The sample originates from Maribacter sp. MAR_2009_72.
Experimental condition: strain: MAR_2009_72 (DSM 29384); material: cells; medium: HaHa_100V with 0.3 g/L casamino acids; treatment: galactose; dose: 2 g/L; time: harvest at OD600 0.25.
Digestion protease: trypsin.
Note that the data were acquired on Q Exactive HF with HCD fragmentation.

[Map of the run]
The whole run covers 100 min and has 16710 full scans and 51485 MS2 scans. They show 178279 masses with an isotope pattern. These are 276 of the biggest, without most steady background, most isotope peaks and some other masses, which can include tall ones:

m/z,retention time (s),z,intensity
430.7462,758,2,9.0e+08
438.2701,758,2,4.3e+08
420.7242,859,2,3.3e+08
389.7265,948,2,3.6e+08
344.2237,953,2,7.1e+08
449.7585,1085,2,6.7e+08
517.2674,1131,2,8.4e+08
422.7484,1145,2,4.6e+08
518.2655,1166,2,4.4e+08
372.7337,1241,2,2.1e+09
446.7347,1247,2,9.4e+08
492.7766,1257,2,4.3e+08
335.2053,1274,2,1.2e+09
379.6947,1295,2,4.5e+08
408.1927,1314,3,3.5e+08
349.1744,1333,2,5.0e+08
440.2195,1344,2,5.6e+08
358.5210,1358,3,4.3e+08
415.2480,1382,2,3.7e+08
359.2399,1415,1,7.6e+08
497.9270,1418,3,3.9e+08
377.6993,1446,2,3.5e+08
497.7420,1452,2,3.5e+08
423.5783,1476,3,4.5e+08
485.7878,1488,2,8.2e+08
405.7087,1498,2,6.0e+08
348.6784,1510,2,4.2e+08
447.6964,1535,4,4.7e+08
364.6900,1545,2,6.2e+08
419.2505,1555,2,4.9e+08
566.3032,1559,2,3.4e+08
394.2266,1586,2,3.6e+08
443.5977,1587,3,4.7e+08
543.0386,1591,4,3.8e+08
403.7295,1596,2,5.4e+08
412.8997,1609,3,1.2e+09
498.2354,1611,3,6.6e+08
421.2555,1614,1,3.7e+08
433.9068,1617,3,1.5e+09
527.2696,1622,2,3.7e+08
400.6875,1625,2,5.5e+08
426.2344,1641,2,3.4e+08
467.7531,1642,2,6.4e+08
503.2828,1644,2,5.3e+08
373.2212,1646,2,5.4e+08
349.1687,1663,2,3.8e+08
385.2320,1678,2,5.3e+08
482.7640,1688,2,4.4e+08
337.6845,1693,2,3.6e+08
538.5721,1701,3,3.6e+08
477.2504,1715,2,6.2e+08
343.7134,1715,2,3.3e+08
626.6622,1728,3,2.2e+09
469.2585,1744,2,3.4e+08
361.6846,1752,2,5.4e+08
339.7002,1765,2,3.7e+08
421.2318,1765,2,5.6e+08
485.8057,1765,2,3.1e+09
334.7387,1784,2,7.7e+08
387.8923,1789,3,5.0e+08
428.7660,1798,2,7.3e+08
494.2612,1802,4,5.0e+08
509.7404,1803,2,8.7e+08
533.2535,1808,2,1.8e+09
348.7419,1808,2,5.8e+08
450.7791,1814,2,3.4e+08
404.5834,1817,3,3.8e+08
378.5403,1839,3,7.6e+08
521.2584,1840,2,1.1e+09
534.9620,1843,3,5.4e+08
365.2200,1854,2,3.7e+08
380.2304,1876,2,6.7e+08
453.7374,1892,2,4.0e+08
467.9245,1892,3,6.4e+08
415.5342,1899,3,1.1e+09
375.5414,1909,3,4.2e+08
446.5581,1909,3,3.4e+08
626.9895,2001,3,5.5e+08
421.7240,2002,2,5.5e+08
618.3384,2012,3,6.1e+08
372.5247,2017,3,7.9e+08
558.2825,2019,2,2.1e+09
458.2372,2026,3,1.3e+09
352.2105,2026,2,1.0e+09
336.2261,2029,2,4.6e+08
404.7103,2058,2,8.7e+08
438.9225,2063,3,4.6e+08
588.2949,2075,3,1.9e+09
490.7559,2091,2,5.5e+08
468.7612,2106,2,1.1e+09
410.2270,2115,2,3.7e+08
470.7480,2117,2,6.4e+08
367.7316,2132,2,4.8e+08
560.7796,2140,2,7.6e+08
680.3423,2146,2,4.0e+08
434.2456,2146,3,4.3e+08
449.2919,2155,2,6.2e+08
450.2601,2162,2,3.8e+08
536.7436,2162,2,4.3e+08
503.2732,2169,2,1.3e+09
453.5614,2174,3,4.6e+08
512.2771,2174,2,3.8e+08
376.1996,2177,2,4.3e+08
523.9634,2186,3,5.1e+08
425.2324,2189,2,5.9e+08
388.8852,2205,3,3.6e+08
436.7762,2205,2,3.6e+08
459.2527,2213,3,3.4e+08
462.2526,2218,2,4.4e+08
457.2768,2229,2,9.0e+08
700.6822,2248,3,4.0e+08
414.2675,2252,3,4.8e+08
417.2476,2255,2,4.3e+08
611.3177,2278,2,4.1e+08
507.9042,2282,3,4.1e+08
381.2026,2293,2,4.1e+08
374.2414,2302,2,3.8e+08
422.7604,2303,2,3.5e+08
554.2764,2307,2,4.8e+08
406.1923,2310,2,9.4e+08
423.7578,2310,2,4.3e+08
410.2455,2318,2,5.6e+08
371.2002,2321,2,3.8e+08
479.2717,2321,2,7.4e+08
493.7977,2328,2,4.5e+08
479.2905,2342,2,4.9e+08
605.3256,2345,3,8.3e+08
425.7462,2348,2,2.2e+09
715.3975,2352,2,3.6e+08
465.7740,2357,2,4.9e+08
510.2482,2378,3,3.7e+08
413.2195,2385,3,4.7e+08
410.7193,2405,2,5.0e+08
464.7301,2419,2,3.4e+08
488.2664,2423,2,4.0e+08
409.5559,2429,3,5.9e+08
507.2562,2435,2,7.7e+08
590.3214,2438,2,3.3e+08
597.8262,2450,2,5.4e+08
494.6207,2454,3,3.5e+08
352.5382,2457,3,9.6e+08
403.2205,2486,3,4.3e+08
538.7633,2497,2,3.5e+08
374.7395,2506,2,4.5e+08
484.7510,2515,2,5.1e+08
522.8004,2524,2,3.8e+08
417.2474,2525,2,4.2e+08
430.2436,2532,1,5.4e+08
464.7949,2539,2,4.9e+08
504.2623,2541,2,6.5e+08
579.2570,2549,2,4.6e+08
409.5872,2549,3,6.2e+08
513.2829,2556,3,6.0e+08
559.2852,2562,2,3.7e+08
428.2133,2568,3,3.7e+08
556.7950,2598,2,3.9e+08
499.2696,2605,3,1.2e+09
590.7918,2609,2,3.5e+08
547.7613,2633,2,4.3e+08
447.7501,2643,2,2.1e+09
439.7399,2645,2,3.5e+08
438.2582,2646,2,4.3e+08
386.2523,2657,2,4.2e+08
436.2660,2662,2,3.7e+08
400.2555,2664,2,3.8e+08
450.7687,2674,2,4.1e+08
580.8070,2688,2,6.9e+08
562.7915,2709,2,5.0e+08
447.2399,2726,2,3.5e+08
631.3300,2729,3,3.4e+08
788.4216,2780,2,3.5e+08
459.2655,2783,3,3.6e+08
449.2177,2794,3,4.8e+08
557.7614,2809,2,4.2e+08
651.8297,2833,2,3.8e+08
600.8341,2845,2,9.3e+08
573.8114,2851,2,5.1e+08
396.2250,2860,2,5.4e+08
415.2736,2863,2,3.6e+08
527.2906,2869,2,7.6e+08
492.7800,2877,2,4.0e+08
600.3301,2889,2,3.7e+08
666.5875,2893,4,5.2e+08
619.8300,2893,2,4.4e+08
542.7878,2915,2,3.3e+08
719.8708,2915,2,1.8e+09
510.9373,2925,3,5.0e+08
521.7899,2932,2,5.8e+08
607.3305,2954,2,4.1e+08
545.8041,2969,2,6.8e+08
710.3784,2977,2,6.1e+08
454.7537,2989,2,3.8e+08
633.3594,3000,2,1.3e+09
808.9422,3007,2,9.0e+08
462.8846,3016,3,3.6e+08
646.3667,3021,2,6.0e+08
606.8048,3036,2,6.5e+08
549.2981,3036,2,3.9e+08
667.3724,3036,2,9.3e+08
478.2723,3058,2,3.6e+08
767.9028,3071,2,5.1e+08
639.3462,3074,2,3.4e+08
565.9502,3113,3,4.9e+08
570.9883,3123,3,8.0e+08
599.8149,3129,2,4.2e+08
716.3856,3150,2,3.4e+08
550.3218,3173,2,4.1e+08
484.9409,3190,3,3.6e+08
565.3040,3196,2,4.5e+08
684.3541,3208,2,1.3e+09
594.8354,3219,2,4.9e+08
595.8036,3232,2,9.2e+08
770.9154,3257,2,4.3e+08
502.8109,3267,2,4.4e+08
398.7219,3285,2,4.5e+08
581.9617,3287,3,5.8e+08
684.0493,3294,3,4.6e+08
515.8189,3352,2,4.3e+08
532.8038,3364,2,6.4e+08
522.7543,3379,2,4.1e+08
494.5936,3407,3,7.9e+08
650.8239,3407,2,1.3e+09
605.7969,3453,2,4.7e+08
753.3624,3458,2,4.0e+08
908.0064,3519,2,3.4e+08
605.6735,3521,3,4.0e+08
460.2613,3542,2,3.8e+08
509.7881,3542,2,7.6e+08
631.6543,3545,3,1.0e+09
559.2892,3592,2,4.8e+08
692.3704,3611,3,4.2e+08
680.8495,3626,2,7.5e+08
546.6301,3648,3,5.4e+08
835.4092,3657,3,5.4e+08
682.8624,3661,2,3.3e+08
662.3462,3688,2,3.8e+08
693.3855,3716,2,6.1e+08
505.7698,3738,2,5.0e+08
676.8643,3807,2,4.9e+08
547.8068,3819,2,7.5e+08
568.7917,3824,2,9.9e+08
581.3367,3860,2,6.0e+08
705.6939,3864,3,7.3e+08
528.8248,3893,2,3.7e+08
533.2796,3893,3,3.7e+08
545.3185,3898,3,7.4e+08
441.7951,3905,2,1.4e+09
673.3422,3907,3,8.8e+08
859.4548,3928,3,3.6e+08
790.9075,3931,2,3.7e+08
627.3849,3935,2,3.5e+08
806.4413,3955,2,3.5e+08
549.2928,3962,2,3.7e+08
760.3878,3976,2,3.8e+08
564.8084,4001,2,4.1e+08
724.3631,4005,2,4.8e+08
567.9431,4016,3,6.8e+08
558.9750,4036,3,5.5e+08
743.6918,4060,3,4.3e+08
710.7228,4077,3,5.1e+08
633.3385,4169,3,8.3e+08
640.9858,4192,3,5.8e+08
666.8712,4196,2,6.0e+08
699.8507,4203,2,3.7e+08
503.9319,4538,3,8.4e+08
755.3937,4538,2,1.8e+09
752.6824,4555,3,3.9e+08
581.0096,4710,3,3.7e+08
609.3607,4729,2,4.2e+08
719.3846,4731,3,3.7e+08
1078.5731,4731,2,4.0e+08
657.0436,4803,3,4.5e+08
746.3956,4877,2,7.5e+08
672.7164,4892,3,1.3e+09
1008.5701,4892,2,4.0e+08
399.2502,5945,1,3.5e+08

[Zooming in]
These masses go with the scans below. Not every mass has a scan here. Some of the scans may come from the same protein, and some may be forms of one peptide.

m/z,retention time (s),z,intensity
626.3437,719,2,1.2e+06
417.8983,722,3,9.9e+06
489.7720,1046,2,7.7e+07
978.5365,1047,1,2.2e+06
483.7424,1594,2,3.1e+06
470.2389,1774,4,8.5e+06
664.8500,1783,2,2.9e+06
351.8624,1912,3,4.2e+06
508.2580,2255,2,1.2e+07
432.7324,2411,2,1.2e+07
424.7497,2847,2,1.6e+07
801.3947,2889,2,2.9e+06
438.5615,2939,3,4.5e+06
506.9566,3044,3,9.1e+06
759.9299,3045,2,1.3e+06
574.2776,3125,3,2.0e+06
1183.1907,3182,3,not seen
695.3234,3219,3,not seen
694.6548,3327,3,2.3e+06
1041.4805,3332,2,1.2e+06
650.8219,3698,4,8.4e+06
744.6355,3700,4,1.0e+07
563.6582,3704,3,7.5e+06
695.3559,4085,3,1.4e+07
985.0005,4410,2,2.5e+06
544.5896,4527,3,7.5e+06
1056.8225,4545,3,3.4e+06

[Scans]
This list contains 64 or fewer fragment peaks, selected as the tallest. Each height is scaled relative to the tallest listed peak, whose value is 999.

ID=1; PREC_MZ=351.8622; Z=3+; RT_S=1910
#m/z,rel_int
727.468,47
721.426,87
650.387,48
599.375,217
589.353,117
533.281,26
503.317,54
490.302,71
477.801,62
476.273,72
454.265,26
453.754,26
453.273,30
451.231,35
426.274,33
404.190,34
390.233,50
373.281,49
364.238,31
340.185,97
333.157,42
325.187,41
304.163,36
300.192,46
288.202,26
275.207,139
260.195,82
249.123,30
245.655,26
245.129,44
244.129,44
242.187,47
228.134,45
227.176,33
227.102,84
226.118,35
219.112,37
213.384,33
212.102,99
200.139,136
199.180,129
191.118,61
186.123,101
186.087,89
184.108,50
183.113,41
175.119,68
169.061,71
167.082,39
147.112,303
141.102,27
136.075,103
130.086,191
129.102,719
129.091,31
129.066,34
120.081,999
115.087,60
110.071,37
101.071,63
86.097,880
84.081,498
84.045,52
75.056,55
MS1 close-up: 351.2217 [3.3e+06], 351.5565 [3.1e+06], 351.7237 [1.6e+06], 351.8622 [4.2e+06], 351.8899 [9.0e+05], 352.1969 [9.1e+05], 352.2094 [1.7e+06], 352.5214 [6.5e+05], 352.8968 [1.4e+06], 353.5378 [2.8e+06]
Proposed peptide: FGQAFLDKK (confidence 99%)
Matched peaks:
immonium Q-17: 84.045
immonium K-17: 84.081
immonium L/I: 86.097
immonium Q: 101.071
immonium F: 120.081
y1-18: 129.102
y1-17: 130.086
y1: 147.112
int GQ: 186.087
int AF-28: 191.118
int AF: 219.112
int DK: 244.129
y2: 275.207
b3: 333.157
y3: 390.233
b4: 404.190
y8(2+): 453.754
y4: 503.317
y5: 650.387
y6: 721.426

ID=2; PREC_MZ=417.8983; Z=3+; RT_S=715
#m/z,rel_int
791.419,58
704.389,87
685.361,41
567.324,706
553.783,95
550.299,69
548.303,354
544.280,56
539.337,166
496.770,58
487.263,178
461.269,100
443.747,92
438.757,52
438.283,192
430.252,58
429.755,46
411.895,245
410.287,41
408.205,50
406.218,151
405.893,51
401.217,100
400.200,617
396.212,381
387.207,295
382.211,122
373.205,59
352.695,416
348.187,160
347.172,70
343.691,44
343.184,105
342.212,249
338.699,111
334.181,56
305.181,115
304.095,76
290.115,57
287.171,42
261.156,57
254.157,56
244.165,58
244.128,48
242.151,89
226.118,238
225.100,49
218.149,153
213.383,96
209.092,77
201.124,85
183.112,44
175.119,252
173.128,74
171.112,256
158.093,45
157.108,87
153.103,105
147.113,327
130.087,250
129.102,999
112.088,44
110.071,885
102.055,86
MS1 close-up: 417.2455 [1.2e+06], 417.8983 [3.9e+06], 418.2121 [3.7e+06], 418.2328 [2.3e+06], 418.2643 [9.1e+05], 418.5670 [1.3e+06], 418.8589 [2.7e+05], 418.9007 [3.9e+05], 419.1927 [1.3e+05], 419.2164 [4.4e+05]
Proposed peptide: RPLAEHSLSNK (confidence 99%)
Matched peaks:
immonium E: 102.055
immonium H: 110.071
immonium R-17: 112.088
y1-18: 129.102
y1-17: 130.087
y1: 147.113
int SL-28: 173.128
b3-18(2+): 175.119
int SL-18: 183.112
int SL: 201.124
y2-17: 244.128
y2: 261.156
y6-18(2+): 334.181
y6(2+): 343.184
b6-18(2+): 343.691
y3: 348.187
b6(2+): 352.695
b7-18(2+): 387.207
b7(2+): 396.212
a4: 410.287
precursor-18(3+): 411.895
b4: 438.283
b8-18(2+): 443.747
y4: 461.269
b9-18(2+): 487.263
b10-18(2+): 544.280
y5: 548.303
b5-17: 550.299
b5: 567.324
y6: 685.361
b6: 704.389
b7: 791.419

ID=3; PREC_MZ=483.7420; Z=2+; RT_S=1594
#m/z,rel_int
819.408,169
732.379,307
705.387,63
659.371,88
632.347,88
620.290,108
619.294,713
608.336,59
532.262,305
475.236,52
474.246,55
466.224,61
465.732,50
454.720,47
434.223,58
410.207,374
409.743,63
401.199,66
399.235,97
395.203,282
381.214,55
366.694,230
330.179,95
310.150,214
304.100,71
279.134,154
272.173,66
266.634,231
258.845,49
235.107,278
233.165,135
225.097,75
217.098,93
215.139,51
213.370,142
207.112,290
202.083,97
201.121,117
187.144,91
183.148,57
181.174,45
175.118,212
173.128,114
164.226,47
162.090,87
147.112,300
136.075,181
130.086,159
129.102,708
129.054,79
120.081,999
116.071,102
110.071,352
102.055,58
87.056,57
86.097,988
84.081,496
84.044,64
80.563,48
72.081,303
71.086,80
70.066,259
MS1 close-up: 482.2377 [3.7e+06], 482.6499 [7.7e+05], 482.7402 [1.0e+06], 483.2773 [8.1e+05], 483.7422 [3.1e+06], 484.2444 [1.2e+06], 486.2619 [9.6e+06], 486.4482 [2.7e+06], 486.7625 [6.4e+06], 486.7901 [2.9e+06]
Proposed peptide: FSLSHGYR (confidence 99%)
Matched peaks:
immonium L/I: 86.097
immonium H: 110.071
immonium F: 120.081
immonium Y: 136.075
int SL-28: 173.128
y1: 175.118
int SL: 201.121
a2: 207.112
b2-18: 217.098
int SH: 225.097
b2: 235.107
y4(2+): 266.634
y5(2+): 310.150
b3-18: 330.179
y6(2+): 366.694
y3: 395.203
y7-18(2+): 401.199
y7(2+): 410.207
y4: 532.262
y5: 619.294
y6: 732.379
y7: 819.408

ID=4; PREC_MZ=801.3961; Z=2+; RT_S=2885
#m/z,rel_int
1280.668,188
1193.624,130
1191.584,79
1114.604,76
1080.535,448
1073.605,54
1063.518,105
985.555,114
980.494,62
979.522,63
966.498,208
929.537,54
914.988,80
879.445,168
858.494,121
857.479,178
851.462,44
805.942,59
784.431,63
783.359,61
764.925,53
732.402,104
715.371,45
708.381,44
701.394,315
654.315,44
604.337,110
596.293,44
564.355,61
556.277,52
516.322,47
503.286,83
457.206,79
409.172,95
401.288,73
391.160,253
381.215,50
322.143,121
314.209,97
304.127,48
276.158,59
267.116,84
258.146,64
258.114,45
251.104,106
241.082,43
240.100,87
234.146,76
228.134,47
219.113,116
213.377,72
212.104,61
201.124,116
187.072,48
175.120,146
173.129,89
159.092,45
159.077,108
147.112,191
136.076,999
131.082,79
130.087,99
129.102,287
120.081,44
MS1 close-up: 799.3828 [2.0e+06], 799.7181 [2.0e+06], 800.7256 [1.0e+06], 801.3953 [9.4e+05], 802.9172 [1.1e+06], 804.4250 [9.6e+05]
Proposed peptide: SAYSINSFQTNLEK (confidence 99%)
Matched peaks:
immonium F: 120.081
y1-18: 129.102
y1-17: 130.087
a2: 131.082
immonium Y: 136.076
y1: 147.112
b2: 159.077
int SI-28: 173.129
int SI: 201.124
int IN: 228.134
int YS: 251.104
y2-18: 258.146
y2: 276.158
b3-18: 304.127
b3: 322.143
b4-18: 391.160
b4: 409.172
y4: 503.286
y5: 604.337
y6-17: 715.371
y6: 732.402
y7: 879.445
y8: 966.498
y9-17: 1063.518
y9: 1080.535
y10: 1193.624
y11: 1280.668

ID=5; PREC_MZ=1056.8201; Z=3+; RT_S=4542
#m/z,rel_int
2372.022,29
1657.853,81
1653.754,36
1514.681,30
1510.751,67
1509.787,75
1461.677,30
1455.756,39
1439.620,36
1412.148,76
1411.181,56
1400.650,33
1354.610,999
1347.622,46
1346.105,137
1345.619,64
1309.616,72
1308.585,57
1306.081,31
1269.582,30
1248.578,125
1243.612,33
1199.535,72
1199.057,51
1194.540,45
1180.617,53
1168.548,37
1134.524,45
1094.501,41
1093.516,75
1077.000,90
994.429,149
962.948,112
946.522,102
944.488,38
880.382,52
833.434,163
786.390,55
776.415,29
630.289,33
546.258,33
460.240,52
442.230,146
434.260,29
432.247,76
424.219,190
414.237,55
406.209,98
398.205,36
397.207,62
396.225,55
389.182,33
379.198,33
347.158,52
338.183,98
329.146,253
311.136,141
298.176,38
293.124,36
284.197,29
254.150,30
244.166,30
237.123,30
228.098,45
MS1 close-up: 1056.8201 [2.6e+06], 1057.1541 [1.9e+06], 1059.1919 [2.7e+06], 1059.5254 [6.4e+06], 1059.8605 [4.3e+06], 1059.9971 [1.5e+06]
Proposed peptide: GSTTLPDVEDIDRDLTMNTVNSYYEYR via the M+1 peak (confidence 99%)
Matched peaks:
b3-18: 228.098
b4-18: 329.146
y2: 338.183
b4: 347.158
a5: 432.247
b5-18: 442.230
b5: 460.240
y4: 630.289
y6: 880.382
y15(2+): 962.948
y7: 994.429
y17(2+): 1077.000
y18(2+): 1134.524
y9: 1194.540
y20(2+): 1248.578
b23(2+): 1269.582
y21(2+): 1306.081
y10: 1308.585
y22-18(2+): 1345.619
y22-17(2+): 1346.105
y22(2+): 1354.610
y11: 1439.620
y24(2+): 1461.677
b14: 1514.681
y13: 1653.754

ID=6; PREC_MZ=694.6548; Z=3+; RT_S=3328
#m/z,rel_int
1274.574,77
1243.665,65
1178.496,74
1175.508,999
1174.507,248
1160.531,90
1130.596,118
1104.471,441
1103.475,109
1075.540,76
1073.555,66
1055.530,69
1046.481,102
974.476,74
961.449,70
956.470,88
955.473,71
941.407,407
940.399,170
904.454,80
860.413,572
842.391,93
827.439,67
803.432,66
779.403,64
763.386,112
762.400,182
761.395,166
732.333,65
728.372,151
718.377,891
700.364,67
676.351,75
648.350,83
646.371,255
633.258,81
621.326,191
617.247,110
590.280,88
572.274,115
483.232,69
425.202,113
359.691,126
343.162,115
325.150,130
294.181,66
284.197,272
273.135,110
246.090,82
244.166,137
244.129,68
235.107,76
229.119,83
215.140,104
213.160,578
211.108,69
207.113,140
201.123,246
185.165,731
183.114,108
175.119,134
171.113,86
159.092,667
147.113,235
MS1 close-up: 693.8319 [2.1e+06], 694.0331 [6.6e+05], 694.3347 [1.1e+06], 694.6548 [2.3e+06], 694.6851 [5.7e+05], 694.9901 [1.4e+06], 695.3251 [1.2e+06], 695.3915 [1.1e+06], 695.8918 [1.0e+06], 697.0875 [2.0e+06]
Proposed peptide: VGSMEEVSTSGNWPPVYDK (confidence 99%)
Matched peaks:
y1: 147.113
immonium W: 159.092
b3: 244.129
int PPV: 294.181
y6(2+): 359.691
y3: 425.202
int PPVYD: 572.274
y5: 621.326
b6: 633.258
y6-18: 700.364
y6: 718.377
b7: 732.333
y7: 904.454
y9: 1075.540
b12: 1178.496
Looks chimeric with: IGYNNVFFSTAR, charge 2, m/z 694.85; its peaks: b2 171.113, y1 175.119, y6 728.372, y7 827.439, b8 955.473, y9 1055.530

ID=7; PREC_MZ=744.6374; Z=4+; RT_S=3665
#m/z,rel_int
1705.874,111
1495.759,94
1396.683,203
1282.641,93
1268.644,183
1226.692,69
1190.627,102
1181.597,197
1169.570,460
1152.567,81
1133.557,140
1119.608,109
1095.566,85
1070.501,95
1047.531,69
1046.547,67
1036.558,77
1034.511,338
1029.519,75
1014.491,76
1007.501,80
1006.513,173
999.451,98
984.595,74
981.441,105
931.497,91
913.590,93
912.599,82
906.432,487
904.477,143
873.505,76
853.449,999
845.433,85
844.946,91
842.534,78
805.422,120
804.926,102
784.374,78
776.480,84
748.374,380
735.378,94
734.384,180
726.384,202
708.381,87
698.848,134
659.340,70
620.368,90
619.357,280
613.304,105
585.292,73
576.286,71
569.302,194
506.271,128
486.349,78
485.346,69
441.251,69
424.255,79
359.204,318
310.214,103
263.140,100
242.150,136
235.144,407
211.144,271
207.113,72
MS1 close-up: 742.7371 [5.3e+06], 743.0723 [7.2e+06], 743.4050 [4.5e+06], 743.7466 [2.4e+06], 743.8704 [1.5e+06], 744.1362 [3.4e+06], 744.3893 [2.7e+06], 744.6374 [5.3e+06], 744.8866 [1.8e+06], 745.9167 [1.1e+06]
Proposed peptide: unassigned

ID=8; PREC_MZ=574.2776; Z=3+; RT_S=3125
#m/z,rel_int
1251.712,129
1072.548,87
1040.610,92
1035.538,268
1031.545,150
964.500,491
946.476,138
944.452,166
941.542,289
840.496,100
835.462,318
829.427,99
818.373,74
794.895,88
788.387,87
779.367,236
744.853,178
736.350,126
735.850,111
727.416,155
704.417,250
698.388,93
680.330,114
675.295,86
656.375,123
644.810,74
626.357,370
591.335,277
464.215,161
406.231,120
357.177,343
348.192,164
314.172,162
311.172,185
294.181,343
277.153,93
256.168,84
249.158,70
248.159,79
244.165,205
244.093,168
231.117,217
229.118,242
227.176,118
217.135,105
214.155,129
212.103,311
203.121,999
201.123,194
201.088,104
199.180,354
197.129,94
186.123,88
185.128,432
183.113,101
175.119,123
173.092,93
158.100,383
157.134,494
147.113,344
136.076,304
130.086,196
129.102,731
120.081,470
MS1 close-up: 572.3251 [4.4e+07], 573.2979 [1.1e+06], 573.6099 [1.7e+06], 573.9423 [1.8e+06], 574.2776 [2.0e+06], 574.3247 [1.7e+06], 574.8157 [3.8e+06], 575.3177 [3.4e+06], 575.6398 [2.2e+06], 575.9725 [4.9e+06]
Proposed peptide: MVEASEKDMTGFVFK via the M+2 peak (confidence 99%)
Matched peaks:
immonium F: 120.081
y1-18: 129.102
y1-17: 130.086
y1: 147.113
y3(2+): 197.129
a2: 203.121
b2: 231.117
y2-17: 277.153
y2: 294.181
y8-17(2+): 464.215
y11(2+): 644.810
y12(2+): 680.330
y6: 698.388
y13-18(2+): 735.850
y13-17(2+): 736.350
y13(2+): 744.853
y7: 829.427
y8: 944.452
y9: 1072.548

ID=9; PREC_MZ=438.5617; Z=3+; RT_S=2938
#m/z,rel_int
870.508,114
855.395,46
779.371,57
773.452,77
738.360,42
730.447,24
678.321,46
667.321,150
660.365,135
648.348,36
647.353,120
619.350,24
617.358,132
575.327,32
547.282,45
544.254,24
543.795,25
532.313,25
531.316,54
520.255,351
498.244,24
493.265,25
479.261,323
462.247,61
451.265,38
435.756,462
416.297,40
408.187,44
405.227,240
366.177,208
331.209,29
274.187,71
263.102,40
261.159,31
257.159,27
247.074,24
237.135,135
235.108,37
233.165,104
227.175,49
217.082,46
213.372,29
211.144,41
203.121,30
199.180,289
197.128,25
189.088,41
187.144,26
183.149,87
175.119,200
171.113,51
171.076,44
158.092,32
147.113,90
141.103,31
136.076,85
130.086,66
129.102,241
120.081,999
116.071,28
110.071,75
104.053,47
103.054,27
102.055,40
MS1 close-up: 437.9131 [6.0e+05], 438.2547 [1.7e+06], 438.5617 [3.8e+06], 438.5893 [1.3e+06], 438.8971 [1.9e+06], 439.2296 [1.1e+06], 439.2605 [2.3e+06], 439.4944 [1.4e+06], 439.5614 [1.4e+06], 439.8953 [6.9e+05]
Proposed peptide: VHELPAFDMVR (confidence 99%)
Matched peaks:
immonium E: 102.055
immonium M: 104.053
immonium H: 110.071
immonium F: 120.081
y1-17: 158.092
y1: 175.119
int LP-28: 183.149
int LP: 211.144
int FD-28: 235.108
b2: 237.135
int DM: 247.074
y2-17: 257.159
int FD: 263.102
y2: 274.187
b3: 366.177
y3: 405.227
a4: 451.265
b4: 479.261
y4: 520.255
b6: 647.353
y5: 667.321
y6: 738.360
Looks chimeric with: LITDPLEDRLK, charge 3, m/z 438.26; its peaks: y1 147.113, b2 227.175, y3 416.297, y5 660.365, y6 773.452, y7 870.508

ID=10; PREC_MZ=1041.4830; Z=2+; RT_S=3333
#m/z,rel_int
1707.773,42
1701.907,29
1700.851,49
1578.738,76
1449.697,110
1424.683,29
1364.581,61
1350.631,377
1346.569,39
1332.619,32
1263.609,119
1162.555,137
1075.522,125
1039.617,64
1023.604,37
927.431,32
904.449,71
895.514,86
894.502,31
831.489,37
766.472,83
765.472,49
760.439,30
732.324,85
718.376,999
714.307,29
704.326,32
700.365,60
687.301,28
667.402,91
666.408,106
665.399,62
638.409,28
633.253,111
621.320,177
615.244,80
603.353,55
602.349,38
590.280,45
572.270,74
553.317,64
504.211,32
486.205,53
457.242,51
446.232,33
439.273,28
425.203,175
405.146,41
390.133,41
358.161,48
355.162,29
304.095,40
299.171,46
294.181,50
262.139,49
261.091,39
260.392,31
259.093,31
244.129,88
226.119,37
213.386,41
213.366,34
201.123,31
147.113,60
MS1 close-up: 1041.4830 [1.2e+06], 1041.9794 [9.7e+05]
Same neutral mass as scan 6, in a different charge state and at about the same time. Recurring here: scan 6's b6, b7, y1, y3, y5, y6, y7 and y9.
Proposed peptide: VGSMEEVSTSGNWPPVYDK (confidence 99%)
Matched peaks:
y1: 147.113
b3-18: 226.119
b3: 244.129
int EE: 259.093
int ME: 261.091
y2: 262.139
int PPV: 294.181
int EEV: 358.161
int MEE: 390.133
int GSME: 405.146
y3: 425.203
int PPVY: 457.242
b5-18: 486.205
b5: 504.211
int PPVYD: 572.270
b6-18: 615.244
y5: 621.320
b6: 633.253
y6-18: 700.365
a7: 704.326
b7-18: 714.307
y6: 718.376
b7: 732.324
y7: 904.449
y9: 1075.522
y10: 1162.555
y11: 1263.609
y12-18: 1332.619
b13-18: 1346.569
y12: 1350.631
b13: 1364.581
y13: 1449.697
y14: 1578.738
y15: 1707.773

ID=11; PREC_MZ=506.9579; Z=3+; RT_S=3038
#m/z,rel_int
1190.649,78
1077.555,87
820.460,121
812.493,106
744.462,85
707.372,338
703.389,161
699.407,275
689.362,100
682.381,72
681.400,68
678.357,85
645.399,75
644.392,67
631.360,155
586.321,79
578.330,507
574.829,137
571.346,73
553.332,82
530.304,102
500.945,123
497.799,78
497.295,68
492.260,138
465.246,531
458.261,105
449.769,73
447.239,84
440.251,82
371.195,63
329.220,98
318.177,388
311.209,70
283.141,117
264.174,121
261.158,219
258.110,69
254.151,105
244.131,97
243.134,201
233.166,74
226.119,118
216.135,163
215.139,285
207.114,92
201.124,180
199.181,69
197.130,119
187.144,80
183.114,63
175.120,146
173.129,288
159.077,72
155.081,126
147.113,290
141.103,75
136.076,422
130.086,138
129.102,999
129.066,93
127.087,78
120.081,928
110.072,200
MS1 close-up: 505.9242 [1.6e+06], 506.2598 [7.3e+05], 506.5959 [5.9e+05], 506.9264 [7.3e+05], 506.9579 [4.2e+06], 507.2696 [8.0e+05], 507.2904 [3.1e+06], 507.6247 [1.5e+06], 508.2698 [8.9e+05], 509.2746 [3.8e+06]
Proposed peptide: LSKLEQLELFGNK (confidence 99%)
Matched peaks:
immonium F: 120.081
y1-18: 129.102
y1-17: 130.086
y1: 147.113
a2: 173.129
b2-18: 183.114
b2: 201.124
int LE-28: 215.139
int SK: 216.135
int LE: 243.134
y2-17: 244.131
int EQ: 258.110
y2: 261.158
b3-18: 311.209
y3: 318.177
b3: 329.220
int LEQ: 371.195
y11(3+): 440.251
y4-18: 447.239
int SKLE: 458.261
y4: 465.246
b5-18: 553.332
b5: 571.346
y5: 578.330
b12-17(2+): 678.357
b6-18: 681.400
b6-17: 682.381
y6-18: 689.362
b6: 699.407
y12(2+): 703.389
y6: 707.372
b7: 812.493
y7: 820.460
y9: 1077.555
y10: 1190.649

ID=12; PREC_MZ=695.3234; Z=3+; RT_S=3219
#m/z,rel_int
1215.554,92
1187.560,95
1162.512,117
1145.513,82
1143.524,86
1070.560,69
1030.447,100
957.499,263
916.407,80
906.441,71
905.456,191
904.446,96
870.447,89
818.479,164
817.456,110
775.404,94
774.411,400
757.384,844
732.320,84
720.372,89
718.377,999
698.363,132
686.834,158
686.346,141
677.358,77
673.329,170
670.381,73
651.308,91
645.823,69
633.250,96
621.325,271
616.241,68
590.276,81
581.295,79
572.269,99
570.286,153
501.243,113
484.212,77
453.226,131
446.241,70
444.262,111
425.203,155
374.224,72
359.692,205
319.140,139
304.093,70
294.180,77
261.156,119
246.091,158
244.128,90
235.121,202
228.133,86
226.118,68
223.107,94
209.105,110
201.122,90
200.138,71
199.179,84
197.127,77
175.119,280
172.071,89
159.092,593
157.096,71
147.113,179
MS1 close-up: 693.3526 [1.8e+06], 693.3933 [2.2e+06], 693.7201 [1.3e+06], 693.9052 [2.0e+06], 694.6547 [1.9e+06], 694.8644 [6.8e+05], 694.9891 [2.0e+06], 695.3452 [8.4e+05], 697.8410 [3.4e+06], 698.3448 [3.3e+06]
Proposed peptide: VGSMEEVSTSGNWPPVYDK via the M+2 peak (confidence 95%)
Matched peaks:
y1: 147.113
b2: 157.096
immonium W: 159.092
b3-18: 226.118
b3: 244.128
int PPV: 294.180
y6(2+): 359.692
y3: 425.203
y8-17(2+): 501.243
int PPVYD: 572.269
y5: 621.325
b6: 633.250
y6: 718.377
b7: 732.320
y7: 904.446
y7 13C: 905.456
y10-17: 1145.513

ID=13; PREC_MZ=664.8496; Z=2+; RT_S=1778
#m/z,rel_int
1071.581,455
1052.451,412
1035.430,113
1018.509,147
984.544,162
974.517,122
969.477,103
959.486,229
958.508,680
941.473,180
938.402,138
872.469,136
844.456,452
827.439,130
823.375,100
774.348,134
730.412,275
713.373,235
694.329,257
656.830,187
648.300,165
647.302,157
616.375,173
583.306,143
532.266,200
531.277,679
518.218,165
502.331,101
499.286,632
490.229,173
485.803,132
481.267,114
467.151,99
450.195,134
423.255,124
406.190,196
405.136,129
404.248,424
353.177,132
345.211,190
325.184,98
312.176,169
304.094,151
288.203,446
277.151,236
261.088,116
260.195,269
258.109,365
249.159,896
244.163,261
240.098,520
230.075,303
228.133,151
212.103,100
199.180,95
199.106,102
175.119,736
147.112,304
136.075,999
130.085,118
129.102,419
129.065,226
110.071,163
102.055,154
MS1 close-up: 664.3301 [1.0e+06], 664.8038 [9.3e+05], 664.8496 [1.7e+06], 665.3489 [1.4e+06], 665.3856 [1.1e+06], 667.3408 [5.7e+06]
Proposed peptide: EQLNNNNTIIR (confidence 99%)
Matched peaks:
a1: 102.055
y1: 175.119
b2-18: 240.098
b2: 258.109
y2: 288.203
b3-18: 353.177
y4: 502.331
y5: 616.375
y6: 730.412
y7-17: 827.439
y7: 844.456
y8-17: 941.473
y8: 958.508
y9: 1071.581

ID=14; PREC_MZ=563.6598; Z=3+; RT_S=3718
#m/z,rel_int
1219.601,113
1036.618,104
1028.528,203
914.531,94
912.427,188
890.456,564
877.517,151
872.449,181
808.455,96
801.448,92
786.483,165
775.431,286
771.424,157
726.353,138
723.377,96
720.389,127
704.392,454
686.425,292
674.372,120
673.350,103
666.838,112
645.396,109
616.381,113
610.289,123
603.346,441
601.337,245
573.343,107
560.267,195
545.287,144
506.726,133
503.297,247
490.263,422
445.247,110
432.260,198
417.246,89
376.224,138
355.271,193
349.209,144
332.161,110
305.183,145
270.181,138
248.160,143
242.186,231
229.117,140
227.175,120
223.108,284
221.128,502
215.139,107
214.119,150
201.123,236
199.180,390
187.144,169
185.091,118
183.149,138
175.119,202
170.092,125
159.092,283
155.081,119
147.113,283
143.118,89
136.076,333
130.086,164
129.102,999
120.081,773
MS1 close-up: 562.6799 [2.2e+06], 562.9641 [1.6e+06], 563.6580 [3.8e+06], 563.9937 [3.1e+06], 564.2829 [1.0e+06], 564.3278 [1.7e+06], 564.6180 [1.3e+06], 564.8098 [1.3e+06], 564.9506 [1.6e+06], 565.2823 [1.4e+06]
Proposed peptide: IKIPSFLDATINASAK (confidence 99%)
Matched peaks:
immonium F: 120.081
y1-18: 129.102
y1-17: 130.086
y1: 147.113
y2-17: 201.123
b2: 242.186
b5(2+): 270.181
y3: 305.183
int PSF: 332.161
b3: 355.271
y4: 376.224
int IPSF: 445.247
y5: 490.263
y6: 603.346
b6: 686.425
y7: 704.392
y8: 775.431
y9-18: 872.449
y9: 890.456
b8: 914.531

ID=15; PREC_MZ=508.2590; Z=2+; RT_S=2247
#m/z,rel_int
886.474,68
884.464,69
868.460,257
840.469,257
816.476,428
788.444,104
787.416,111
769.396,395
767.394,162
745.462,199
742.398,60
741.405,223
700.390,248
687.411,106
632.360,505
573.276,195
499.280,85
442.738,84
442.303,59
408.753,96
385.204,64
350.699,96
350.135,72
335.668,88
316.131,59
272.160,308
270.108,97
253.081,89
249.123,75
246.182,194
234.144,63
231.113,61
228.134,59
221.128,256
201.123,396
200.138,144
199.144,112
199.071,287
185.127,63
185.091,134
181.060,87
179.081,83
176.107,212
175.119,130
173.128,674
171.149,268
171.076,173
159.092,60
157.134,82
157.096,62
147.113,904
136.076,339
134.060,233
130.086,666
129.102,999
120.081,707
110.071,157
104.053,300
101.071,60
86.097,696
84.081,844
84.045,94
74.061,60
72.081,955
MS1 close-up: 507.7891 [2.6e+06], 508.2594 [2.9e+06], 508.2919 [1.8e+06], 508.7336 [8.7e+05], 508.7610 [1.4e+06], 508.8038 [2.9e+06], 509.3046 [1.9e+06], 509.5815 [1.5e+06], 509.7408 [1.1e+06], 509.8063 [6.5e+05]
Proposed peptide: FTADYALSK (confidence 90%)
Matched peaks:
immonium T: 74.061
immonium K-17: 84.081
immonium L/I: 86.097
immonium F: 120.081
y1-18: 129.102
y1-17: 130.086
immonium Y: 136.076
y1: 147.113
y4-17(2+): 201.123
a2: 221.128
b2-18: 231.113
y2: 234.144
b2: 249.123
int ALS: 272.160
int ADY: 350.135
y7: 767.394

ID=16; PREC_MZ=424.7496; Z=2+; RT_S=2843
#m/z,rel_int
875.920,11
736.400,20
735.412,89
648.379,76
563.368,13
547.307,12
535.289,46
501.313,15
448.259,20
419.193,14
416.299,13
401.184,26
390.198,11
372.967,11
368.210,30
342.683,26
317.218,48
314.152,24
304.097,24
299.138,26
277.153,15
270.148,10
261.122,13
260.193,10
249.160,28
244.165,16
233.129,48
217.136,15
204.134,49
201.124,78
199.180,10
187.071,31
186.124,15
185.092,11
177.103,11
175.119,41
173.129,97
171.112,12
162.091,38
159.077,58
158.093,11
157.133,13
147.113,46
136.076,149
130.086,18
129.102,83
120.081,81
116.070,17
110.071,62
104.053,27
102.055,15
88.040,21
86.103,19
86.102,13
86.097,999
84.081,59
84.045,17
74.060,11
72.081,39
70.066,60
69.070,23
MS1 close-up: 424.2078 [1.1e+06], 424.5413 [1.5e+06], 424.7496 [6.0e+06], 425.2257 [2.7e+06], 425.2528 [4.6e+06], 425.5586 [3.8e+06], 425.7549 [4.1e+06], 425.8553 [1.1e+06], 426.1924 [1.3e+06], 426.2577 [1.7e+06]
Proposed peptide: ISLSMLGK (confidence 99%)
Matched peaks:
immonium K-17: 84.081
immonium L/I: 86.097
immonium M: 104.053
y1-18: 129.102
y1-17: 130.086
y1: 147.113
int LG: 171.112
a2: 173.129
y2-18: 186.124
b2: 201.124
y2: 204.134
y3: 317.218
y7(2+): 368.210
int SLSM: 419.193
y4: 448.259
y5: 535.289
y6: 648.379
y7: 735.412

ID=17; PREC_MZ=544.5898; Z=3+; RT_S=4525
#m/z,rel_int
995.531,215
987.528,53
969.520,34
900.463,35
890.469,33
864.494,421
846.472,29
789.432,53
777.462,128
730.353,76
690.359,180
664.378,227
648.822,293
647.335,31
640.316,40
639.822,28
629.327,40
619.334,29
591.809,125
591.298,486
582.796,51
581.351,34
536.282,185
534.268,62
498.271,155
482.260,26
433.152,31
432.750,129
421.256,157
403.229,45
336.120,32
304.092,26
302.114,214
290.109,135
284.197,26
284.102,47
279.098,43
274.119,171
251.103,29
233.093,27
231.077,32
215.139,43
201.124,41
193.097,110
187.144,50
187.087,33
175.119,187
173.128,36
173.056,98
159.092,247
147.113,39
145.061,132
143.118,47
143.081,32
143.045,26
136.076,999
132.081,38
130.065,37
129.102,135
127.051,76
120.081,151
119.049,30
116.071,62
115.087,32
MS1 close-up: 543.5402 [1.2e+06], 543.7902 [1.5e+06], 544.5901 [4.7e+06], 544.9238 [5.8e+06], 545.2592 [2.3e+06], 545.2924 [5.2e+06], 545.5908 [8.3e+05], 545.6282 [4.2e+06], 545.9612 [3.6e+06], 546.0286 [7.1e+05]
Proposed peptide: DGYDWMSLKDFVR (confidence 99%)
Matched peaks:
immonium F: 120.081
immonium Y: 136.076
a2: 145.061
immonium W: 159.092
b2: 173.056
int SL-28: 173.128
y1: 175.119
int SL: 201.124
int YD-28: 251.103
int DW-28: 274.119
int YD: 279.098
int DW: 302.114
b3: 336.120
y3: 421.256
y7(2+): 432.750
int DWM: 433.152
y8(2+): 498.271
y4: 536.282
y9-17(2+): 582.796
y10-18(2+): 639.822
y10-17(2+): 640.316
y10(2+): 648.822
y5: 664.378
y11(2+): 730.353
y6: 777.462
y7: 864.494
y8: 995.531

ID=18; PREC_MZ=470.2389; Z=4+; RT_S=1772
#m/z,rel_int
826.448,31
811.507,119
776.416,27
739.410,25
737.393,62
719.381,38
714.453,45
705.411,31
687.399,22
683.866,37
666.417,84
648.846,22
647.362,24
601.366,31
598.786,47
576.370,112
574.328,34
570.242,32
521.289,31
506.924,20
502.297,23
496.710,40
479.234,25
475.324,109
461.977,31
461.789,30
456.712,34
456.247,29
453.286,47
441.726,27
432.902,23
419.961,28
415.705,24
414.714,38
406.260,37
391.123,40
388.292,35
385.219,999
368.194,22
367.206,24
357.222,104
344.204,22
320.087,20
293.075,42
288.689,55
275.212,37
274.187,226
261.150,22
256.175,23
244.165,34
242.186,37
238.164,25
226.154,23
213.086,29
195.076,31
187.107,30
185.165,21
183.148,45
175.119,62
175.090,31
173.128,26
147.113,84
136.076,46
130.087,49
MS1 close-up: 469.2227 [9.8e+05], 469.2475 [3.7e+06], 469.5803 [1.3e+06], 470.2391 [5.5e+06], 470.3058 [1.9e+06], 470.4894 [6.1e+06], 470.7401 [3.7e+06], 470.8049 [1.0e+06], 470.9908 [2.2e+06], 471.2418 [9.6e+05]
Proposed peptide: NPDNAADRTAFETSLKK (confidence 99%)
Matched peaks:
y1-17: 130.087
y1: 147.113
b2-17: 195.076
y4(2+): 238.164
y2: 275.212
y5(2+): 288.689
y6-18(2+): 344.204
y3: 388.292
y16(4+): 441.726
y12(3+): 456.247
y4: 475.324
y5: 576.370
y12(2+): 683.866
y6-18: 687.399
y6: 705.411
y13(2+): 719.381
y14(2+): 776.416

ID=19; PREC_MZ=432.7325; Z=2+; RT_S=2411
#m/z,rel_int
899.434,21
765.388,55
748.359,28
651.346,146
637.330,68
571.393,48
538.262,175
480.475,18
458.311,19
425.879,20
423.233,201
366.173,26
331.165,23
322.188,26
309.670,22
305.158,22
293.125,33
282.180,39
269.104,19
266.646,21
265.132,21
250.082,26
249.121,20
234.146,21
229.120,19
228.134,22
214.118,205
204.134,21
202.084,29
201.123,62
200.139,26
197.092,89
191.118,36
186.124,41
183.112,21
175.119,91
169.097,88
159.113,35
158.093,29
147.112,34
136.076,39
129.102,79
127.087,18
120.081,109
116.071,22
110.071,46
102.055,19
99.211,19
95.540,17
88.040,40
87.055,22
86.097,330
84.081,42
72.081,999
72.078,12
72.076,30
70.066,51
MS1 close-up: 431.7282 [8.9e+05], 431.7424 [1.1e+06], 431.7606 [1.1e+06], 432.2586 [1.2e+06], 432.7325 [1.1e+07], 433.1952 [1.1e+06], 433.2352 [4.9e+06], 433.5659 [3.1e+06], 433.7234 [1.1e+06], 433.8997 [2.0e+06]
Proposed peptide: VNLDTFR (confidence 99%)
Matched peaks:
immonium V: 72.081
immonium L/I: 86.097
immonium N: 87.055
immonium D: 88.040
immonium F: 120.081
y1-17: 158.093
y1: 175.119
a2: 186.124
b2-17: 197.092
int NL-28: 200.139
int LD-28: 201.123
b2: 214.118
int NL: 228.134
int LD: 229.120
int TF: 249.121
y2-17: 305.158
y2: 322.188
y3: 423.233
y4: 538.262
y5: 651.346
y6-17: 748.359
y6: 765.388

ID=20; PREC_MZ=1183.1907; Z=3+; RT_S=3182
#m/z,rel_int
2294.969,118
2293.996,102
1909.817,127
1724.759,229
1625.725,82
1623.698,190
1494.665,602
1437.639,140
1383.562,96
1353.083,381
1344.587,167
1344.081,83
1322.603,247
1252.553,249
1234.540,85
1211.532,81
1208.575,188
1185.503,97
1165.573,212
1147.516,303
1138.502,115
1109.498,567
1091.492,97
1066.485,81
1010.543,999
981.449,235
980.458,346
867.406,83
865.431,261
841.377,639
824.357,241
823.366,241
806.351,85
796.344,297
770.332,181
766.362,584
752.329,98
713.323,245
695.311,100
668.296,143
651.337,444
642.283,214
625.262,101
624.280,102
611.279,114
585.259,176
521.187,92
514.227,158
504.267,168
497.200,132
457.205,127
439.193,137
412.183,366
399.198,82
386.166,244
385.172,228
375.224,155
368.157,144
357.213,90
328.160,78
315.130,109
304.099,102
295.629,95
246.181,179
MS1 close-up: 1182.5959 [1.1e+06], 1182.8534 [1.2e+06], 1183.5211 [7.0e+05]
Proposed peptide: AQADAQGAGAPQGEPTADGGATEGDNVEDVDFEEVK via the M+2 peak (confidence 99%)
Matched peaks:
y2: 246.181
int QAD: 315.130
int AQGA: 328.160
y3-18: 357.213
b4-18: 368.157
y3: 375.224
int GEPT: 385.172
b4: 386.166
int PQGE: 412.183
b5-18: 439.193
b5: 457.205
y4: 504.267
int DFEE: 521.187
b6: 585.259
b7-18: 624.280
b7-17: 625.262
b7: 642.283
y5: 651.337
b8-18: 695.311
b8: 713.323
b9-18: 752.329
y6: 766.362
b9: 770.332
b10-18: 823.366
b10-17: 824.357
b10: 841.377
y7: 865.431
y8: 980.458
b12: 1066.485
y9-18: 1091.492
y9: 1109.498
y22-18(2+): 1138.502
y22(2+): 1147.516
y10: 1208.575
b14-18: 1234.540
b14: 1252.553
y11: 1322.603
y26-18(2+): 1344.081
y26-17(2+): 1344.587
y26(2+): 1353.083
y12: 1437.639
y13: 1494.665
y14: 1623.698
y15: 1724.759
y18: 1909.817
y22: 2293.996

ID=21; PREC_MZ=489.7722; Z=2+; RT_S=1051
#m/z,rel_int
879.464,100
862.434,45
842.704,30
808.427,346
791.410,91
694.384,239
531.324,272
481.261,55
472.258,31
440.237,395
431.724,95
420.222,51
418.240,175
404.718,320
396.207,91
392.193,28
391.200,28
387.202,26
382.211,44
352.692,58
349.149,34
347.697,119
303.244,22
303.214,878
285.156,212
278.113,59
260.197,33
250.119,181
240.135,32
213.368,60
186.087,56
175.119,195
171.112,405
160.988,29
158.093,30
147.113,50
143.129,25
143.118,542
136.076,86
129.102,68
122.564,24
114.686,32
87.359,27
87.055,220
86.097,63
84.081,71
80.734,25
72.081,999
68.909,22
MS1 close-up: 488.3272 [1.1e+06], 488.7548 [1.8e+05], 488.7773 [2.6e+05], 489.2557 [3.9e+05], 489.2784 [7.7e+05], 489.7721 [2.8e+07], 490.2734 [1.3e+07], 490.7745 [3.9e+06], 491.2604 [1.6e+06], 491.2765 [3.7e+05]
Proposed peptide: VANYIDKR (confidence 99%)
Matched peaks:
immonium V: 72.081
immonium K-17: 84.081
immonium L/I: 86.097
immonium N: 87.055
immonium Y: 136.076
a2: 143.118
y1-17: 158.093
b2: 171.112
y1: 175.119
int AN: 186.087
int NY-28: 250.119
int NY: 278.113
b3: 285.156
y2: 303.214
y5(2+): 347.697
int ANY: 349.149
int NYI: 391.200
y6-17(2+): 396.207
y6(2+): 404.718
y3: 418.240
y7-17(2+): 431.724
y7(2+): 440.237
precursor-17(2+): 481.261
y4: 531.324
y5: 694.384
y6-17: 791.410
y6: 808.427
y7-17: 862.434
y7: 879.464

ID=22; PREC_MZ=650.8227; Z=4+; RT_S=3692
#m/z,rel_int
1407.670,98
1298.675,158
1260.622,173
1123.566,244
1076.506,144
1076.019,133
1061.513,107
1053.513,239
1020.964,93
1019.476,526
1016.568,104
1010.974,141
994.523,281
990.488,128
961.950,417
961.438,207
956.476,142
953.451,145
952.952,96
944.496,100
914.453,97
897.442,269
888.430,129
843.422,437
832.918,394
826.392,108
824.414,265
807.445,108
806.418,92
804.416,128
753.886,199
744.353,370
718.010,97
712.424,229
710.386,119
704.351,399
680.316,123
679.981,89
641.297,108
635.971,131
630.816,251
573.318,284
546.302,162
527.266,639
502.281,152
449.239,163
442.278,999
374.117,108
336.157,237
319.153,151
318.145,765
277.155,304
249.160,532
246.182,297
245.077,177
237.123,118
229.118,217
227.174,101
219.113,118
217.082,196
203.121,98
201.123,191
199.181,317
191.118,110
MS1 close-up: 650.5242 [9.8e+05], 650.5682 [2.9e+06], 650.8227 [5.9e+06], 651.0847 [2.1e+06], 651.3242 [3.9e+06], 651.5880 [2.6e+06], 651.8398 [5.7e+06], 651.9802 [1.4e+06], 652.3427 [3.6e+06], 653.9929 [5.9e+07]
Proposed peptide: ATYLIDEEGTVFHEGINHMPLGR via the M+1 peak (confidence 99%)
Matched peaks:
int LI-28: 199.181
int TV: 201.123
int DE-28: 217.082
int LI: 227.174
int ID: 229.118
int DE: 245.077
int YL-28: 249.160
int YL: 277.155
b3-18: 318.145
b3: 336.157
int DEE: 374.117
y4: 442.278
b4: 449.239
y5: 573.318
y11(2+): 630.816
y18(3+): 679.981
y18(3+) 13C: 680.316
y12(2+): 704.351
y6: 710.386
y13(2+): 753.886
y14(2+): 804.416
y7: 824.414
y15(2+): 832.918
y22(3+): 843.422
b16(2+): 888.430
y16(2+): 897.442
y17-18(2+): 952.952
y17-17(2+): 953.451
y17(2+): 961.950
y9: 994.523
y18-17(2+): 1010.974
y18(2+): 1019.476
y19(2+): 1076.019
y10: 1123.566
y11: 1260.622

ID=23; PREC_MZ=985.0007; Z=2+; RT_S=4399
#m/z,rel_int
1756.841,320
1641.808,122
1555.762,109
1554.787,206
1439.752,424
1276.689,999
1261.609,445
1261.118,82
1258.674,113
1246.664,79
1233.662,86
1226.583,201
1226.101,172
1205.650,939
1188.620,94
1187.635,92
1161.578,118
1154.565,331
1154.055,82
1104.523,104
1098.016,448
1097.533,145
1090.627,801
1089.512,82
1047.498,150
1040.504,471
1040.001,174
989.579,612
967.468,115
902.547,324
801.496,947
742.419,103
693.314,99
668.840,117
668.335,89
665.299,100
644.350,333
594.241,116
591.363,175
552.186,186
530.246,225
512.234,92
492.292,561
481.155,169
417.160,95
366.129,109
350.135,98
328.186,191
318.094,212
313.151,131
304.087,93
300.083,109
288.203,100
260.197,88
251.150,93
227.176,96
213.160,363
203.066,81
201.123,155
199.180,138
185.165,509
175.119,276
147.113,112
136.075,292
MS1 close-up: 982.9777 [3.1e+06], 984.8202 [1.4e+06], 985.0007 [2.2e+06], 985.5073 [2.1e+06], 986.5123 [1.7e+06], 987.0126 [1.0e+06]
Proposed peptide: IVDSDYADTSTPLVGFLR (confidence 99%)
Matched peaks:
immonium Y: 136.075
y1: 175.119
a2: 185.165
int DS: 203.066
b2: 213.160
y2: 288.203
int DSD-18: 300.083
int DSD: 318.094
b3: 328.186
int DYA: 350.135
int SDY: 366.129
int VDSD: 417.160
int DSDY: 481.155
y4: 492.292
b5-18: 512.234
b5: 530.246
y5: 591.363
b6: 693.314
y7: 801.496
y8: 902.547
y9: 989.579
y10: 1090.627
y11-18: 1187.635
y11-17: 1188.620
y11: 1205.650
y12-18: 1258.674
y12: 1276.689
y13: 1439.752
y14: 1554.787
y15: 1641.808
y16: 1756.841

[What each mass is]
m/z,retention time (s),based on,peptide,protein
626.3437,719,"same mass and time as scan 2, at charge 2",RPLAEHSLSNK,-
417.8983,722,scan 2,RPLAEHSLSNK,-
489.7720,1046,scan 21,VANYIDKR,-
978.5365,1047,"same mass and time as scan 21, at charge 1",VANYIDKR,-
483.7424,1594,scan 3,FSLSHGYR,Protein involved in gliding motility SprA (A0A1H4MVL5)
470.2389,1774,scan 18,NPDNAADRTAFETSLKK,-
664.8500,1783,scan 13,EQLNNNNTIIR,Protein involved in gliding motility SprA (A0A1H4MVL5)
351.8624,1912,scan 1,FGQAFLDKK,-
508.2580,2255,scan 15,FTADYALSK,Protein involved in gliding motility SprA (A0A1H4MVL5)
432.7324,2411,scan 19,VNLDTFR,Protein involved in gliding motility SprA (A0A1H4MVL5)
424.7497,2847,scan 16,ISLSMLGK,Protein involved in gliding motility SprA (A0A1H4MVL5)
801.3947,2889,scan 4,SAYSINSFQTNLEK,a variant or close relative of Protein involved in gliding motility SprA (A0A1H4MVL5)
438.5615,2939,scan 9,VHELPAFDMVR,-
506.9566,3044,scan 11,LSKLEQLELFGNK,-
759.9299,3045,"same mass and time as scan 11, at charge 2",LSKLEQLELFGNK,-
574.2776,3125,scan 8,MVEASEKDMTGFVFK via the M+2 peak,-
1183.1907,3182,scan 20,AQADAQGAGAPQGEPTADGGATEGDNVEDVDFEEVK via the M+2 peak,-
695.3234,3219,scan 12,VGSMEEVSTSGNWPPVYDK via the M+2 peak,-
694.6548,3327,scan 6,VGSMEEVSTSGNWPPVYDK,-
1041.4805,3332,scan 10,VGSMEEVSTSGNWPPVYDK,-
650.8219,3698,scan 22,ATYLIDEEGTVFHEGINHMPLGR via the M+1 peak,-
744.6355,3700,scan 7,unassigned,-
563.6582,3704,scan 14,IKIPSFLDATINASAK,-
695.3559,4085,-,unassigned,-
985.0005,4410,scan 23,IVDSDYADTSTPLVGFLR,Protein involved in gliding motility SprA (A0A1H4MVL5)
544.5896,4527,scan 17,DGYDWMSLKDFVR,-
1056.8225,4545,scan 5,GSTTLPDVEDIDRDLTMNTVNSYYEYR via the M+1 peak,a variant or close relative of Protein involved in gliding motility SprA (A0A1H4MVL5)

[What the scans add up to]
- Scans 3, 4, 5, 13, 15, 16, 19 and 23: 8 peptides of Protein involved in gliding motility SprA (SAMN05192540_1763, A0A1H4MVL5, Maribacter dokdonensis) or of its close relatives.